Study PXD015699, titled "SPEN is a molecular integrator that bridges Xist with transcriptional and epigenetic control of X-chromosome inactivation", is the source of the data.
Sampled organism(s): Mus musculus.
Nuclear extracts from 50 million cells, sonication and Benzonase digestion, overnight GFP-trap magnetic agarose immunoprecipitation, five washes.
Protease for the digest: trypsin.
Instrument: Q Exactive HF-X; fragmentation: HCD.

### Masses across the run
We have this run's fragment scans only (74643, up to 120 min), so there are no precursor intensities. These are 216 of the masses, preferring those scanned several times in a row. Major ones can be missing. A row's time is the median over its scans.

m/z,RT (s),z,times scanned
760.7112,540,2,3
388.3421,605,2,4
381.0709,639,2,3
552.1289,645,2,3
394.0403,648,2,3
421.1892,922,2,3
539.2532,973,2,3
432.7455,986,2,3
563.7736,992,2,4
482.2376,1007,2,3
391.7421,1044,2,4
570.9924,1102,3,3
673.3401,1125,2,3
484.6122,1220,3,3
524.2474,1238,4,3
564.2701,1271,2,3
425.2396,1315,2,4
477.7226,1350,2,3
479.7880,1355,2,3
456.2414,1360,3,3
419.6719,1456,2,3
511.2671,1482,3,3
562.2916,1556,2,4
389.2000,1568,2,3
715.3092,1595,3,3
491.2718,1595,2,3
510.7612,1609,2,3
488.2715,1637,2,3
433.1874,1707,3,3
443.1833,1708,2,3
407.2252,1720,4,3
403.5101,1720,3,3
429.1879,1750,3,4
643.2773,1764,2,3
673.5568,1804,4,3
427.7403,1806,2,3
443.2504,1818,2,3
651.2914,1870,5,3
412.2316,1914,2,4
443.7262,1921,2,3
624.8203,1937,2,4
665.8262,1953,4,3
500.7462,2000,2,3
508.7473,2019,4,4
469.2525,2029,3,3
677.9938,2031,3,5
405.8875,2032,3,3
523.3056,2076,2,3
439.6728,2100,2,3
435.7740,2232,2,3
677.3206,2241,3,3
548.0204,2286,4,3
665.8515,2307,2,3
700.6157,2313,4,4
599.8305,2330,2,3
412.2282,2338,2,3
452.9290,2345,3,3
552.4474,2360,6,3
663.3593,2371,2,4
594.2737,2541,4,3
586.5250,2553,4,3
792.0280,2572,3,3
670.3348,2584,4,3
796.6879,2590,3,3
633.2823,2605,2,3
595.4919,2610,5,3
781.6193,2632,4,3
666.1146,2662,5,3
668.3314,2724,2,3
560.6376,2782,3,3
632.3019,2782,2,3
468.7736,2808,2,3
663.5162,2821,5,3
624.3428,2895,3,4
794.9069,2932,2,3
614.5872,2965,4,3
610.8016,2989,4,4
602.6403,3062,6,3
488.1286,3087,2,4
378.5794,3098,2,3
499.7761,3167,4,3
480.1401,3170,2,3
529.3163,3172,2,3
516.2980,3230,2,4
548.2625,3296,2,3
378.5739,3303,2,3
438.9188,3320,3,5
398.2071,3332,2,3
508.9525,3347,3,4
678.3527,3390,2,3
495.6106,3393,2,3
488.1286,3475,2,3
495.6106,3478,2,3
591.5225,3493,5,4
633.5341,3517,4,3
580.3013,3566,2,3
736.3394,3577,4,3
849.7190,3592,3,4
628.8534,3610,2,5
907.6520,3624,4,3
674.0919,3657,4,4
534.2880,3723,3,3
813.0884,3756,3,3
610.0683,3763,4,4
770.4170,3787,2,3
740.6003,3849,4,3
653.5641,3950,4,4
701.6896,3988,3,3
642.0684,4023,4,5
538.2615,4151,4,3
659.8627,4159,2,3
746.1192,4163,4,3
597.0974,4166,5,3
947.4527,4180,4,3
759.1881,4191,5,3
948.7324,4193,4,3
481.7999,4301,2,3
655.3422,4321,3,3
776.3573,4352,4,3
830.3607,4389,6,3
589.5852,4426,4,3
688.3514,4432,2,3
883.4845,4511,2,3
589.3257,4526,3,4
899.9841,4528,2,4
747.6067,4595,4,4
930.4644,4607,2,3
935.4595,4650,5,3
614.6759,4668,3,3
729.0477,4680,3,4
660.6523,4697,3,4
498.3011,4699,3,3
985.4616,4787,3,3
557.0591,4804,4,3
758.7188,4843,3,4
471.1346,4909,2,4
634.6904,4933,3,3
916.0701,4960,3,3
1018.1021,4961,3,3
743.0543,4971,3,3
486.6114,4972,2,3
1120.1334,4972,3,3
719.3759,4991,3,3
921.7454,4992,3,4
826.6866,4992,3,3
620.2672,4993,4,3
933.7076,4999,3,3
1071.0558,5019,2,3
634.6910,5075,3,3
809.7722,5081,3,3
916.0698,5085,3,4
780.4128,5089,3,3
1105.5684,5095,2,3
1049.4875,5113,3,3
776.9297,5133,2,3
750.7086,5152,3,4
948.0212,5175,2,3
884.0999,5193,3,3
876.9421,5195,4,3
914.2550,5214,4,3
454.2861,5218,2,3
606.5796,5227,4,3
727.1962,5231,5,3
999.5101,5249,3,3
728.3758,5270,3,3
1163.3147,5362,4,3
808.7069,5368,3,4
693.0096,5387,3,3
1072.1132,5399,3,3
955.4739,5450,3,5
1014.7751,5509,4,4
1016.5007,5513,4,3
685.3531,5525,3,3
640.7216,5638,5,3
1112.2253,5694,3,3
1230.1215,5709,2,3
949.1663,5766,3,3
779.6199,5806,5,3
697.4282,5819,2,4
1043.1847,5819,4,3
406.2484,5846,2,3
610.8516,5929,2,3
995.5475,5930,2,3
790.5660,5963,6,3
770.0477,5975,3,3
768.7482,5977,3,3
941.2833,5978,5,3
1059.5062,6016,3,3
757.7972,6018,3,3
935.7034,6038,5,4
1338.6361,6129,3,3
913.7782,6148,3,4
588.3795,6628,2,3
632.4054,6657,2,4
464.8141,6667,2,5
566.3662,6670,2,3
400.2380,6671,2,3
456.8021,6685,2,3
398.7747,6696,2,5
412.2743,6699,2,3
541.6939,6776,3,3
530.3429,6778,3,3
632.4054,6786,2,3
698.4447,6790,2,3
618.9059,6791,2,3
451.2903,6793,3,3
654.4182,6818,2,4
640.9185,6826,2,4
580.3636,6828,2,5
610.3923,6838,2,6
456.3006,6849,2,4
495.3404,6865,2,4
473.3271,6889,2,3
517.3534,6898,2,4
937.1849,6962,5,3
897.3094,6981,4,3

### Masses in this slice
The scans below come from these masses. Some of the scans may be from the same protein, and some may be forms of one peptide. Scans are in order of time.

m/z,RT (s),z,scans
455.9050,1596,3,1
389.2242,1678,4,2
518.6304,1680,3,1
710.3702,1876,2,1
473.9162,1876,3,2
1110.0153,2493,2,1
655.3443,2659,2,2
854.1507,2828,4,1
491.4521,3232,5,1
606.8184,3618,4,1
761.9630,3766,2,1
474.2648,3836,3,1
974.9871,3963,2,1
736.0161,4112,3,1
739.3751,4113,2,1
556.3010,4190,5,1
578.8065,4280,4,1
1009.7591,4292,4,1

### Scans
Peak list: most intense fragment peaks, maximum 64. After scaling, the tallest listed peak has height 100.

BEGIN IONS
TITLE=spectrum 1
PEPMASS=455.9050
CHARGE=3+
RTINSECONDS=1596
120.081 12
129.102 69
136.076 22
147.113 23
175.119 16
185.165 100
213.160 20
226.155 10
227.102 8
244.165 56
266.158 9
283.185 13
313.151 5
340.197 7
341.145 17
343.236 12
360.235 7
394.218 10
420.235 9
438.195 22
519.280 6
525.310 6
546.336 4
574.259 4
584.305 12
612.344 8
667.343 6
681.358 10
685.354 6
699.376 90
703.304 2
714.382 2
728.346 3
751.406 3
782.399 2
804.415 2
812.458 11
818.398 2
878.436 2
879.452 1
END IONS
Candidate sequences:
  [+42.0106]-TTPNKTPPGADPK | 0.99
From: Anaphase-promoting complex subunit 10 (Anapc10, Q8K2H6)
Explained peaks:
ion	m/z
y1 +K	147.113
y2 +P	244.165
y7	681.358
b5	584.305
b6 +T	685.354
b7 +P	782.399
b8 +P	879.452
y1-H2O	129.102
y2-H2O	226.155
b2-H2O	227.102
b4-H2O	438.195
b6-H2O	667.343
int TPN	313.151
int PNK	340.197
int PGAD	341.145

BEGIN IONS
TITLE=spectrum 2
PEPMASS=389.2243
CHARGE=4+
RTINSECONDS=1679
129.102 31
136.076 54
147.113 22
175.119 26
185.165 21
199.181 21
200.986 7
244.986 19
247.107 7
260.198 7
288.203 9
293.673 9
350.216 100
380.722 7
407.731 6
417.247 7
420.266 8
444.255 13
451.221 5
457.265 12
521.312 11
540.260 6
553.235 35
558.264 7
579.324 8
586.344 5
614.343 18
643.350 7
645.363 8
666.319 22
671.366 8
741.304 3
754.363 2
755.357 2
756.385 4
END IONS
Candidate sequences:
  VLNGEKVDVRPATR | 0.99
From: Cleavage and polyadenylation specificity factor subunit 7 (Cpsf7, Q8BTV2)
Explained peaks:
ion	m/z
y1 +R	175.119
y4 +PAT	444.255
y6^2 +VR	350.216
y7^2 +D	407.731
y8^2 +V	457.265
y9^2 +K	521.312
y11^2 +GE	614.343
y12^2 +N	671.366
a2	185.165

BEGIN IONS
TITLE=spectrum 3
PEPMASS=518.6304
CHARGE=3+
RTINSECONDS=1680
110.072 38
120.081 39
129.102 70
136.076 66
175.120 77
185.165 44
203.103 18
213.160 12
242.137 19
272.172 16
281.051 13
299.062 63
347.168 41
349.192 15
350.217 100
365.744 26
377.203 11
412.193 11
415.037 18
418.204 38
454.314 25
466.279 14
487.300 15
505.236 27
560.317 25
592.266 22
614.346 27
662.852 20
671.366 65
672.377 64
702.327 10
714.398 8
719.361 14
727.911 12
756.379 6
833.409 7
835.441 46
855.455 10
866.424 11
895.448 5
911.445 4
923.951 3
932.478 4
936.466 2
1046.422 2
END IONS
Same neutral mass as scan 2, at another charge and at about the same time. Shared peaks include that scan's y1, y6^2, y11^2 and y12^2.
Candidate sequences:
  VLNGEKVDVRPATR | 0.90
From: Cleavage and polyadenylation specificity factor subunit 7 (Cpsf7, Q8BTV2)
Explained peaks:
ion	m/z
y1 +R	175.120
y6^2	350.217
y11^2	614.346
y12^2 +N	671.366
y13^2 +L	727.911
b2 +VL	213.160
b8	855.455
y12-NH3^2	662.852
a2	185.165

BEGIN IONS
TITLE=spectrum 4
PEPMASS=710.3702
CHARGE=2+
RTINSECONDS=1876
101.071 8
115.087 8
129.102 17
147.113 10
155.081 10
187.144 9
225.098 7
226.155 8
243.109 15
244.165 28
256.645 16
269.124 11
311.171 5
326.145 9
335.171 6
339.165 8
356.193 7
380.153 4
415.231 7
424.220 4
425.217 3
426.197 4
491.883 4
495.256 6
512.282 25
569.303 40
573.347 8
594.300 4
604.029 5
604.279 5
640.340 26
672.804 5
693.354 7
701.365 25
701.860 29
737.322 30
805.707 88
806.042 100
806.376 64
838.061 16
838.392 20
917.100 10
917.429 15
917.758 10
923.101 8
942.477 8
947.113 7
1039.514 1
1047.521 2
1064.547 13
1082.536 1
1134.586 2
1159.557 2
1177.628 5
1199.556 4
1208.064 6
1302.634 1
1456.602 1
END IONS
Candidate sequences:
  QNLSQFEAQARK | 0.90
From: Cleavage and polyadenylation specificity factor subunit 7 (Cpsf7, Q8BTV2)
Explained peaks:
ion	m/z
y1 +K	147.113
y5	573.347
y9	1064.547
y10 +L	1177.628
b2 +QN	243.109
b3 +L	356.193
y1-H2O	129.102
y9-NH3	1047.521
b2-H2O	225.098
b3-NH3	339.165
b4-H2O	425.217
b4-NH3	426.197
a1	101.071
precursor-H2O^2	701.365
precursor-NH3^2	701.860

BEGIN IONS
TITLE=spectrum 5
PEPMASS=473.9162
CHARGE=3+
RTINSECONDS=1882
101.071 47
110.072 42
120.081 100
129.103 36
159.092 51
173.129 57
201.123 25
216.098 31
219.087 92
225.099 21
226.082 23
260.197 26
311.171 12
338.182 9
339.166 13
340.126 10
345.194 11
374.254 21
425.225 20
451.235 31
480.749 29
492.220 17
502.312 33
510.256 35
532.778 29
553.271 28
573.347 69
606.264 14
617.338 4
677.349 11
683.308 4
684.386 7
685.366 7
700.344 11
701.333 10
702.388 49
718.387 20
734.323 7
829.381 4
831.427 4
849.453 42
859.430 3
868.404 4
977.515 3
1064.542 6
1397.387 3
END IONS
Candidate sequences:
  QNLSQFEAQARK | 0.99
From: Cleavage and polyadenylation specificity factor subunit 7 (Cpsf7, Q8BTV2)
Explained peaks:
ion	m/z
y3 +ARK	374.254
y4 +Q	502.312
y5 +A	573.347
y6 +E	702.388
y7 +F	849.453
y7^2	425.225
y8 +Q	977.515
y9 +S	1064.542
y9^2	532.778
y1-H2O	129.103
y6-H2O	684.386
y6-NH3	685.366
y8-NH3^2	480.749
b2-H2O	225.099
b2-NH3	226.082
b3-H2O	338.182
b3-NH3	339.166
b5-H2O	553.271
b6-H2O	700.344
b6-NH3	701.333
b7-H2O	829.381
a1	101.071
int LS-CO	173.129
int LS	201.123
int SQ	216.098
immonium F	120.081

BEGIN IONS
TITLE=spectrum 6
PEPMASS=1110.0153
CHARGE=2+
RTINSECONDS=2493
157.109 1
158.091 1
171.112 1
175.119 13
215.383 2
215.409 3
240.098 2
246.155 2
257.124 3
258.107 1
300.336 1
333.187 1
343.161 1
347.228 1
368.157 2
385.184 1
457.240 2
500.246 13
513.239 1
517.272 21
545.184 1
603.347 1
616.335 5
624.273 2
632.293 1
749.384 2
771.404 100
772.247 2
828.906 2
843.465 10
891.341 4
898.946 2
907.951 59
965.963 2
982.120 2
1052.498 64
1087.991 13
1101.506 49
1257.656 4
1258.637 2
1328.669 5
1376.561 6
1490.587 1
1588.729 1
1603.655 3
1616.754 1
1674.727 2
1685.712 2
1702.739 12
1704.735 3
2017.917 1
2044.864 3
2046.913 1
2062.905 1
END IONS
Candidate sequences:
  DSSDSADGRATPSENLVPSSAR | 0.99
From: Cleavage and polyadenylation specificity factor subunit 7 (Cpsf7, Q8BTV2)
Explained peaks:
ion	m/z
y1 +R	175.119
y2 +A	246.155
y3 +S	333.187
y5 +PS	517.272
y6 +V	616.335
y8 +NL	843.465
y12	1257.656
y13 +A	1328.669
y15^2 +GR	771.404
y16^2 +D	828.906
y18^2 +SA	907.951
y21^2 +SSD	1052.498
b9	891.341
b14	1376.561
b15 +N	1490.587
b16 +L	1603.655
b17 +V	1702.739
y1-H2O	157.109
y1-NH3	158.091
y5-NH3	500.246
y18-H2O^2	898.946
b6-H2O	545.184
b17-NH3	1685.712
precursor-NH3^2	1101.506
int PSSA	343.161

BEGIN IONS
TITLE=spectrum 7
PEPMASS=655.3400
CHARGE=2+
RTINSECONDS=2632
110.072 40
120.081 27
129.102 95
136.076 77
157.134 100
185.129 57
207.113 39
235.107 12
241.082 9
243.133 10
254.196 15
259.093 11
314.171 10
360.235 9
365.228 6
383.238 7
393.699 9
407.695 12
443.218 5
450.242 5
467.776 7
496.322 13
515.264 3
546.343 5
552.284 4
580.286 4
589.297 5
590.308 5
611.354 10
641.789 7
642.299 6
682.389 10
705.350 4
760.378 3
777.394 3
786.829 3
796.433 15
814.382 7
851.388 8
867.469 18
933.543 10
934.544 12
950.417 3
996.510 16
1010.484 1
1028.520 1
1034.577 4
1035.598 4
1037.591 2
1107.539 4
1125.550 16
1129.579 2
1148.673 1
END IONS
Candidate sequences:
  ALEEKYGEKSR | 0.90
From: Ciliary microtubule inner protein 4 (Cimip4, Q9D9J2)
Explained peaks:
ion	m/z
y7	867.469
y8 +E	996.510
y9 +E	1125.550
b2 +AL	185.129
b3 +E	314.171
b4 +E	443.218
y9-H2O	1107.539
a2	157.134
immonium Y	136.076

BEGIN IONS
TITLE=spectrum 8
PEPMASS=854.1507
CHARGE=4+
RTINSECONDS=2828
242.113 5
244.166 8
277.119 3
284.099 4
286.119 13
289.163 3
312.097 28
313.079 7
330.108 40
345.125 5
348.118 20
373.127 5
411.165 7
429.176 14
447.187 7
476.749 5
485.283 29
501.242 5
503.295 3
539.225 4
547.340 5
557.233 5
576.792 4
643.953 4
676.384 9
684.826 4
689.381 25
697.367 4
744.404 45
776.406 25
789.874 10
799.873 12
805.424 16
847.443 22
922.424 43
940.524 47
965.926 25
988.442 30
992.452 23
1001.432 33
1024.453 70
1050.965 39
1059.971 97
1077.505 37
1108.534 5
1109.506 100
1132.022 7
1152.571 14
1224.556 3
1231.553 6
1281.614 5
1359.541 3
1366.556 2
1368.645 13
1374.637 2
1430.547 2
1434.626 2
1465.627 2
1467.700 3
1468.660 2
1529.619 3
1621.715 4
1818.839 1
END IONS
Candidate sequences:
  ASTPYNHHGSRDSGPPPSTVSEAEFEEIMKR | 0.90
From: Cleavage and polyadenylation specificity factor subunit 7 (Cpsf7, Q8BTV2)
Explained peaks:
ion	m/z
y4	547.340
y5 +E	676.384
y6 +E	805.424
y7^2 +F	476.749
y9 +AE	1152.571
y9^2	576.792
y10 +E	1281.614
y11 +S	1368.645
y11^2	684.826
b24^2	1231.553
b3-H2O	242.113

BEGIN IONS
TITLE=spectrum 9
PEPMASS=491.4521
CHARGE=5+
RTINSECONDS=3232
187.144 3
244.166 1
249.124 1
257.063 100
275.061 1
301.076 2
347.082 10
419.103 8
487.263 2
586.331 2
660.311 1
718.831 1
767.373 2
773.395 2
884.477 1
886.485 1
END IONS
Candidate sequences:
  TFMIQIAVLANHQNGRDTHMR | 0.60
From: Anaphase-promoting complex subunit 10 (Anapc10, Q8K2H6), if the peptide is right
Explained peaks:
ion	m/z
y12^2	718.831
b2 +TF	249.124
b8-H2O	886.485

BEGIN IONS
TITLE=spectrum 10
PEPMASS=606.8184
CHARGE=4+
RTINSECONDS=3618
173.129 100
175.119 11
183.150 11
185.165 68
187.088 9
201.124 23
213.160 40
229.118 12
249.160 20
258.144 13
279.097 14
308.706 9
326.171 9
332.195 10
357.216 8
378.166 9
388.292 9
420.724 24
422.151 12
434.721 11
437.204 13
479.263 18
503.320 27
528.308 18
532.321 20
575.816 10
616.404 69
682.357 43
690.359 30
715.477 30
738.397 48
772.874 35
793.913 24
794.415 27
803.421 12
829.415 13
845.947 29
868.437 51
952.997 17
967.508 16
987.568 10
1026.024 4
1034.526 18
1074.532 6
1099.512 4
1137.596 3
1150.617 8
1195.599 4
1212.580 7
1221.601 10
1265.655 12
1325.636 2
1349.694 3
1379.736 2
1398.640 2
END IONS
Candidate sequences:
  SIGVYDVVELKFAENRANGQSK | 0.90
From: Cleavage and polyadenylation specificity factor subunit 7 (Cpsf7, Q8BTV2)
Explained peaks:
ion	m/z
y10	1074.532
y11 +F	1221.601
y12 +K	1349.694
y15^2 +VEL	845.947
y17^2 +DV	952.997
y18^2 +Y	1034.526
b2 +SI	201.124
b3 +G	258.144
b4 +V	357.216
y18-NH3^2	1026.024
a2	173.129
int VYD	378.166

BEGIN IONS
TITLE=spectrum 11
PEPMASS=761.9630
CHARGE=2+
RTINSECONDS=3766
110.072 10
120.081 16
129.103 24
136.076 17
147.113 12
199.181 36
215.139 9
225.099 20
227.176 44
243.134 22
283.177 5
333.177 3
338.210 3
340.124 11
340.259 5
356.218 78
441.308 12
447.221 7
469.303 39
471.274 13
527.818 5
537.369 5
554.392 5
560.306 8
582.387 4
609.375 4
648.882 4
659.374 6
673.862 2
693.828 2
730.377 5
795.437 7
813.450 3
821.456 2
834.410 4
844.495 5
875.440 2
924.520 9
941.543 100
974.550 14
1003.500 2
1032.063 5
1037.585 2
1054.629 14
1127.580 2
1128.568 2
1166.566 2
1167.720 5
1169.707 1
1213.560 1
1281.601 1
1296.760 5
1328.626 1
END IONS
Candidate sequences:
  LLELLPGKVLNGEK | 0.99
From: Cleavage and polyadenylation specificity factor subunit 7 (Cpsf7, Q8BTV2)
Explained peaks:
ion	m/z
y1 +K	147.113
y3 +GE	333.177
y4 +N	447.221
y5 +L	560.306
y6 +V	659.374
y8 +GK	844.495
y9 +P	941.543
y9^2	471.274
y10 +L	1054.629
y10^2	527.818
y11 +L	1167.720
y12 +E	1296.760
y12^2	648.882
b2 +LL	227.176
b3 +E	356.218
b4 +L	469.303
b5 +L	582.387
y1-H2O	129.103
y9-NH3	924.520
b3-H2O	338.210
a2	199.181
a4	441.308
a5	554.392
int LE-CO	215.139
int LE	243.134
int PGK	283.177
int PGKVLN	609.375

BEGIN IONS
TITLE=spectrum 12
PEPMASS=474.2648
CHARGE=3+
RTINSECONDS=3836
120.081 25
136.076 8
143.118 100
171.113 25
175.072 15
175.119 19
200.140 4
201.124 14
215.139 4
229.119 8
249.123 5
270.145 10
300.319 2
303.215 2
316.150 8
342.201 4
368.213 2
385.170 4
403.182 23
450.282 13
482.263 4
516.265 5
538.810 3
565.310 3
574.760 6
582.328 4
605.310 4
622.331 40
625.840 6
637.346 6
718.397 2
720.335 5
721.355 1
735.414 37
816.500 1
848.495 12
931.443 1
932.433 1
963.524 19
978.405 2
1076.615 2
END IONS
Candidate sequences:
  AVSSLDILGDFKR | 0.99
From: Protein Shroom4 (Shroom4, Q1W617)
Explained peaks:
ion	m/z
y1 +R	175.119
y2 +K	303.215
y3 +F	450.282
y4 +D	565.310
y5 +G	622.331
y6 +L	735.414
y6^2	368.213
y7 +I	848.495
y8 +D	963.524
y8^2	482.263
y9 +L	1076.615
y9^2	538.810
y10^2 +S	582.328
y11^2 +S	625.840
b2 +AV	171.113
y5-NH3	605.310
y6-NH3	718.397
a2	143.118
int SS	175.072
int SL	201.124
int LD	229.119
int SLD	316.150
int LDI	342.201
int SSLD	403.182
immonium F	120.081

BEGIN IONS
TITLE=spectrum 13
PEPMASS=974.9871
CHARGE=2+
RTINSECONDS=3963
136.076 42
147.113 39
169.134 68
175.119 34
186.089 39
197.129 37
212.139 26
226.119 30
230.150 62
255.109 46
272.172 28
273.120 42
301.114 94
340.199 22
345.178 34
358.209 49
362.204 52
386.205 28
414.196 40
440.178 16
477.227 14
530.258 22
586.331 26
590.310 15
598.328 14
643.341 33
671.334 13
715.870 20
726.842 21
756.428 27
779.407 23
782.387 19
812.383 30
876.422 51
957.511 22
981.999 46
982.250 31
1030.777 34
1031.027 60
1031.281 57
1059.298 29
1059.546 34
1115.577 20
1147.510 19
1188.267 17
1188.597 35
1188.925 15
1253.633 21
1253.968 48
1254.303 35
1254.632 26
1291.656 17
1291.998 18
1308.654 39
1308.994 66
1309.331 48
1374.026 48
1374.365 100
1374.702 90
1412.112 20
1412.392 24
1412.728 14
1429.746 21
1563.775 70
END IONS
Candidate sequences:
  GASGIPTSYSAYYNISVAK | 0.90
From: Protein Shroom4 (Shroom4, Q1W617)
Explained peaks:
ion	m/z
y1 +K	147.113
y8	957.511
y10 +SA	1115.577
y14	1563.775
y14^2	782.387
b4	273.120
b5 +I	386.205
b8 +PTS	671.334
b4-H2O	255.109
a5	358.209
a8	643.341
immonium Y	136.076

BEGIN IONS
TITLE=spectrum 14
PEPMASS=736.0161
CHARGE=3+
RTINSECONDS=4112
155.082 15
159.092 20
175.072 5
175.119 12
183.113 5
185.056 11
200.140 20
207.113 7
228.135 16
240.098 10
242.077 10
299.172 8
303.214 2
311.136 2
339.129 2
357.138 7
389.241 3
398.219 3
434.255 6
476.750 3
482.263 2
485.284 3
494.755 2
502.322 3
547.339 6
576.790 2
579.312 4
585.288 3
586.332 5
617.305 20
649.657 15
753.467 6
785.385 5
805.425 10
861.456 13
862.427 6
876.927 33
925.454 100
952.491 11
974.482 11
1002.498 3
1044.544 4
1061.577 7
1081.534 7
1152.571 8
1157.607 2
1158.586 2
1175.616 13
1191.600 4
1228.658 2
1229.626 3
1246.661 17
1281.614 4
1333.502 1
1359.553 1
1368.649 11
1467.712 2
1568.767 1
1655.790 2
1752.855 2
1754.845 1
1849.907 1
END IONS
Against scan 8, the neutral mass is about 1207.55 Da lighter. The peaks in common include that scan's y4, y6, y7^2, y9, y9^2, y10 and y11.
Candidate sequences:
  DSGPPPSTVSEAEFEEIMKR | 0.99
From: Cleavage and polyadenylation specificity factor subunit 7 (Cpsf7, Q8BTV2)
Explained peaks:
ion	m/z
y1 +R	175.119
y2 +K	303.214
y3 +M	434.255
y4 +I	547.339
y6 +EE	805.425
y7 +F	952.491
y7^2	476.750
y8 +E	1081.534
y9 +A	1152.571
y9^2	576.790
y10 +E	1281.614
y11 +S	1368.649
y12 +V	1467.712
y13 +T	1568.767
y14 +S	1655.790
y15 +P	1752.855
y15^2	876.927
y16 +P	1849.907
y16^2	925.454
y17^3 +P	649.657
y18^2 +G	1002.498
b4	357.138
b2-H2O	185.056
b3-H2O	242.077
b4-H2O	339.129
a2	175.072
int GP	155.082
int PPSTV	482.263
int PPPSTV	579.312

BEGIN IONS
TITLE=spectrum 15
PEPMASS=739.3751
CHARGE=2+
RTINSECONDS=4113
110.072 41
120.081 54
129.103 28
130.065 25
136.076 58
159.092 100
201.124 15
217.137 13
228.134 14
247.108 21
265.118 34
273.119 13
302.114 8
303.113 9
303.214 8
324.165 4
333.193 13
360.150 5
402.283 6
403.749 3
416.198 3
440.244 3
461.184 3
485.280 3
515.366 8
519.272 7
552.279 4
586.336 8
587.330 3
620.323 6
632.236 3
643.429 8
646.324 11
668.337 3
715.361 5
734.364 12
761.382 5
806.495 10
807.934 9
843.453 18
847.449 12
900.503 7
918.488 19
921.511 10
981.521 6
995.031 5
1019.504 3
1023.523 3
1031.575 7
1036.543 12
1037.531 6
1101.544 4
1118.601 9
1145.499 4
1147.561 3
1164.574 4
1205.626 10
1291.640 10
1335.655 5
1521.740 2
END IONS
Candidate sequences:
  SGQSSLALNTWWK | 0.99
From: Protein Shroom4 (Shroom4, Q1W617)
Explained peaks:
ion	m/z
y2 +WK	333.193
y3 +W	519.272
y4 +T	620.323
y5 +N	734.364
y6 +L	847.449
y7 +A	918.488
y8 +L	1031.575
y9 +S	1118.601
y10 +S	1205.626
b3 +SGQ	273.119
b4 +S	360.150
y1-H2O	129.103
immonium W	159.092

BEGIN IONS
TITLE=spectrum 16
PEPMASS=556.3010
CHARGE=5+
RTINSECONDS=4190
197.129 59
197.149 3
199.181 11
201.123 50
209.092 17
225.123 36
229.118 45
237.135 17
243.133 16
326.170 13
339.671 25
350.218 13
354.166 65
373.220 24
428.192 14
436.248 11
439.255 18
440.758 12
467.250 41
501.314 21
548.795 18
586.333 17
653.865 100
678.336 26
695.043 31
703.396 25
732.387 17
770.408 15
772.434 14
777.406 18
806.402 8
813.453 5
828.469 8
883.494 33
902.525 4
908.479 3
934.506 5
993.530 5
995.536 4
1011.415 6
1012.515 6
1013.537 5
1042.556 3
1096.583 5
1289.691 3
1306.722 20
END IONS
Candidate sequences:
  [-17.0265]-QLELVEPSGWIHVPLTDNHKKPTR | 0.99
From: Anaphase-promoting complex subunit 10 (Anapc10, Q8K2H6)
Explained peaks:
ion	m/z
y3 +PTR	373.220
y4 +K	501.314
y7^2 +NHK	440.758
y8 +D	995.536
y9 +T	1096.583
y9^2	548.795
y11 +PL	1306.722
y11^2	653.865
y11^3	436.248
y12^2 +V	703.396
y14^2 +IH	828.469
y17^2 +SGW	993.530
y18^3 +P	695.043
b2 +[-17.0265]-QL	225.123
b3 +E	354.166
b4 +L	467.250
y11-NH3	1289.691
b6-NH3	678.336
a2	197.129
a3	326.170
a4	439.255
int VE-CO	201.123
int VE	229.118
int HV	237.135
int LE	243.133
int IHV	350.218
int PSGW	428.192

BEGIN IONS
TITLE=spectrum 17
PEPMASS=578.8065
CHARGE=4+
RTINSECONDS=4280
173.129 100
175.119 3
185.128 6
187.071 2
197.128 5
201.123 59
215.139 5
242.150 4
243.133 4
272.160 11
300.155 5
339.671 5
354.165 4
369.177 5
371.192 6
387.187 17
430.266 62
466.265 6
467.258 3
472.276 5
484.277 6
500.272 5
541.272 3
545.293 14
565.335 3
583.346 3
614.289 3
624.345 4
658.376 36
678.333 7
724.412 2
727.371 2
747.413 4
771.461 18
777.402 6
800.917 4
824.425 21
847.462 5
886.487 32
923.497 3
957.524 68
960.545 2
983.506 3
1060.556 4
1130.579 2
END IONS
Candidate sequences:
  QLELVEPSGWIHVPLTDNHK | 0.90
From: Anaphase-promoting complex subunit 10 (Anapc10, Q8K2H6)
Explained peaks:
ion	m/z
y5	614.289
y6 +L	727.371
y7 +P	824.425
y8 +V	923.497
y9 +H	1060.556
y14^2	800.917
b2 +QL	242.150
b3 +E	371.192
b4 +L	484.277
b5 +V	583.346
b3-NH3	354.165
b4-H2O	466.265
b5-H2O	565.335

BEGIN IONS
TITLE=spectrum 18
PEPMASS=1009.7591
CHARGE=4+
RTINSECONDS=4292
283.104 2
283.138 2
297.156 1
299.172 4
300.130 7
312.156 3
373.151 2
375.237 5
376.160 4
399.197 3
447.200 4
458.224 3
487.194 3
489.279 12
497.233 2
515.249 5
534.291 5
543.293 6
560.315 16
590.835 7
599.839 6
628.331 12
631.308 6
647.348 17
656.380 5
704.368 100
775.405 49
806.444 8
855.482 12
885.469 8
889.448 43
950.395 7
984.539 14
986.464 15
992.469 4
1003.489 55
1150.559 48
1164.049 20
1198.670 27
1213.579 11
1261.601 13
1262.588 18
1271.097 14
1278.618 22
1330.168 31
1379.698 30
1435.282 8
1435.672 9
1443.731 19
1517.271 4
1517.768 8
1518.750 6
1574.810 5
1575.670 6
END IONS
Candidate sequences:
  LSEQGLKEVTLLGQNVNSFRDNSEVQFNNAGSANLSR | 0.99
From: Mitochondrial tRNA methylthiotransferase CDK5RAP1 (Cdk5rap1, Q8BTW8)
Explained peaks:
ion	m/z
y3 +LSR	375.237
y4 +N	489.279
y5 +A	560.315
y6 +S	647.348
y7 +G	704.368
y8 +A	775.405
y9 +N	889.448
y10 +N	1003.489
y11 +F	1150.559
y12 +Q	1278.618
y21^2	1164.049
y22^2 +V	1213.579
b4	458.224
b5 +G	515.249
b6 +L	628.331
b8 +KE	885.469
b9 +V	984.539
b10^2 +T	543.293
b11 +L	1198.670
b11^2	599.839
b12^2 +L	656.380
b16^2	855.482
b24^2	1330.168
b25^2 +V	1379.698
b26^2 +Q	1443.731
b27^2 +F	1517.271
y10-NH3	986.464
y12-NH3	1261.601
b3-H2O	312.156
b5-H2O	497.233
b10-H2O^2	534.291
b11-H2O^2	590.835
int QGL	299.172
int GQN	300.130
int FNN	376.160
int GQNV	399.197
int FNNA	447.200
b27^2 iso1	1517.768

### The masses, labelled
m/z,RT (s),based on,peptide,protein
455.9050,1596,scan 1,[+42.0106]-TTPNKTPPGADPK,Anapc10
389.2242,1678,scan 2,VLNGEKVDVRPATR,Cpsf7
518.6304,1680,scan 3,VLNGEKVDVRPATR,Cpsf7
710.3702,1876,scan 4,QNLSQFEAQARK,Cpsf7
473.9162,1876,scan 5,QNLSQFEAQARK,Cpsf7
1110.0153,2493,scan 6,DSSDSADGRATPSENLVPSSAR,Cpsf7
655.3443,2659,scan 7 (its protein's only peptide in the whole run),ALEEKYGEKSR,Cimip4 (rests on one peptide)
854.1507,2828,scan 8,ASTPYNHHGSRDSGPPPSTVSEAEFEEIMKR,Cpsf7
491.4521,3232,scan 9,TFMIQIAVLANHQNGRDTHMR (uncertain),"Anapc10, if the peptide is right"
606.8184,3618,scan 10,SIGVYDVVELKFAENRANGQSK,Cpsf7
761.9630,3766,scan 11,LLELLPGKVLNGEK,Cpsf7
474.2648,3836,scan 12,AVSSLDILGDFKR,Shroom4
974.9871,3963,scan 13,GASGIPTSYSAYYNISVAK,Shroom4
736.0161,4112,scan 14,DSGPPPSTVSEAEFEEIMKR,Cpsf7
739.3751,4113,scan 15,SGQSSLALNTWWK,Shroom4
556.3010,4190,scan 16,[-17.0265]-QLELVEPSGWIHVPLTDNHKKPTR,Anapc10
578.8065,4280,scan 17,QLELVEPSGWIHVPLTDNHK,Anapc10
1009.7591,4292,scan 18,LSEQGLKEVTLLGQNVNSFRDNSEVQFNNAGSANLSR,Cdk5rap1

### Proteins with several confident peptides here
- Scans 1, 16 and 17: 3 peptides of Anaphase-promoting complex subunit 10 (Anapc10, Q8K2H6). These scans cover residues 2-14 and 110-133 of its 185 residues. Scan 9 may belong here too.
- Scans 2, 3, 4, 5, 6, 8, 10, 11 and 14: 7 peptides of Cleavage and polyadenylation specificity factor subunit 7 (Cpsf7, Q8BTV2). These scans cover residues 104-125, 141-174, 193-214 and 313-343 of its 471 residues.
- Scans 12, 13 and 15: 3 peptides of Protein Shroom4 (Shroom4, Q1W617). These scans cover residues 684-696, 1008-1020 and 1247-1265 of its 1475 residues.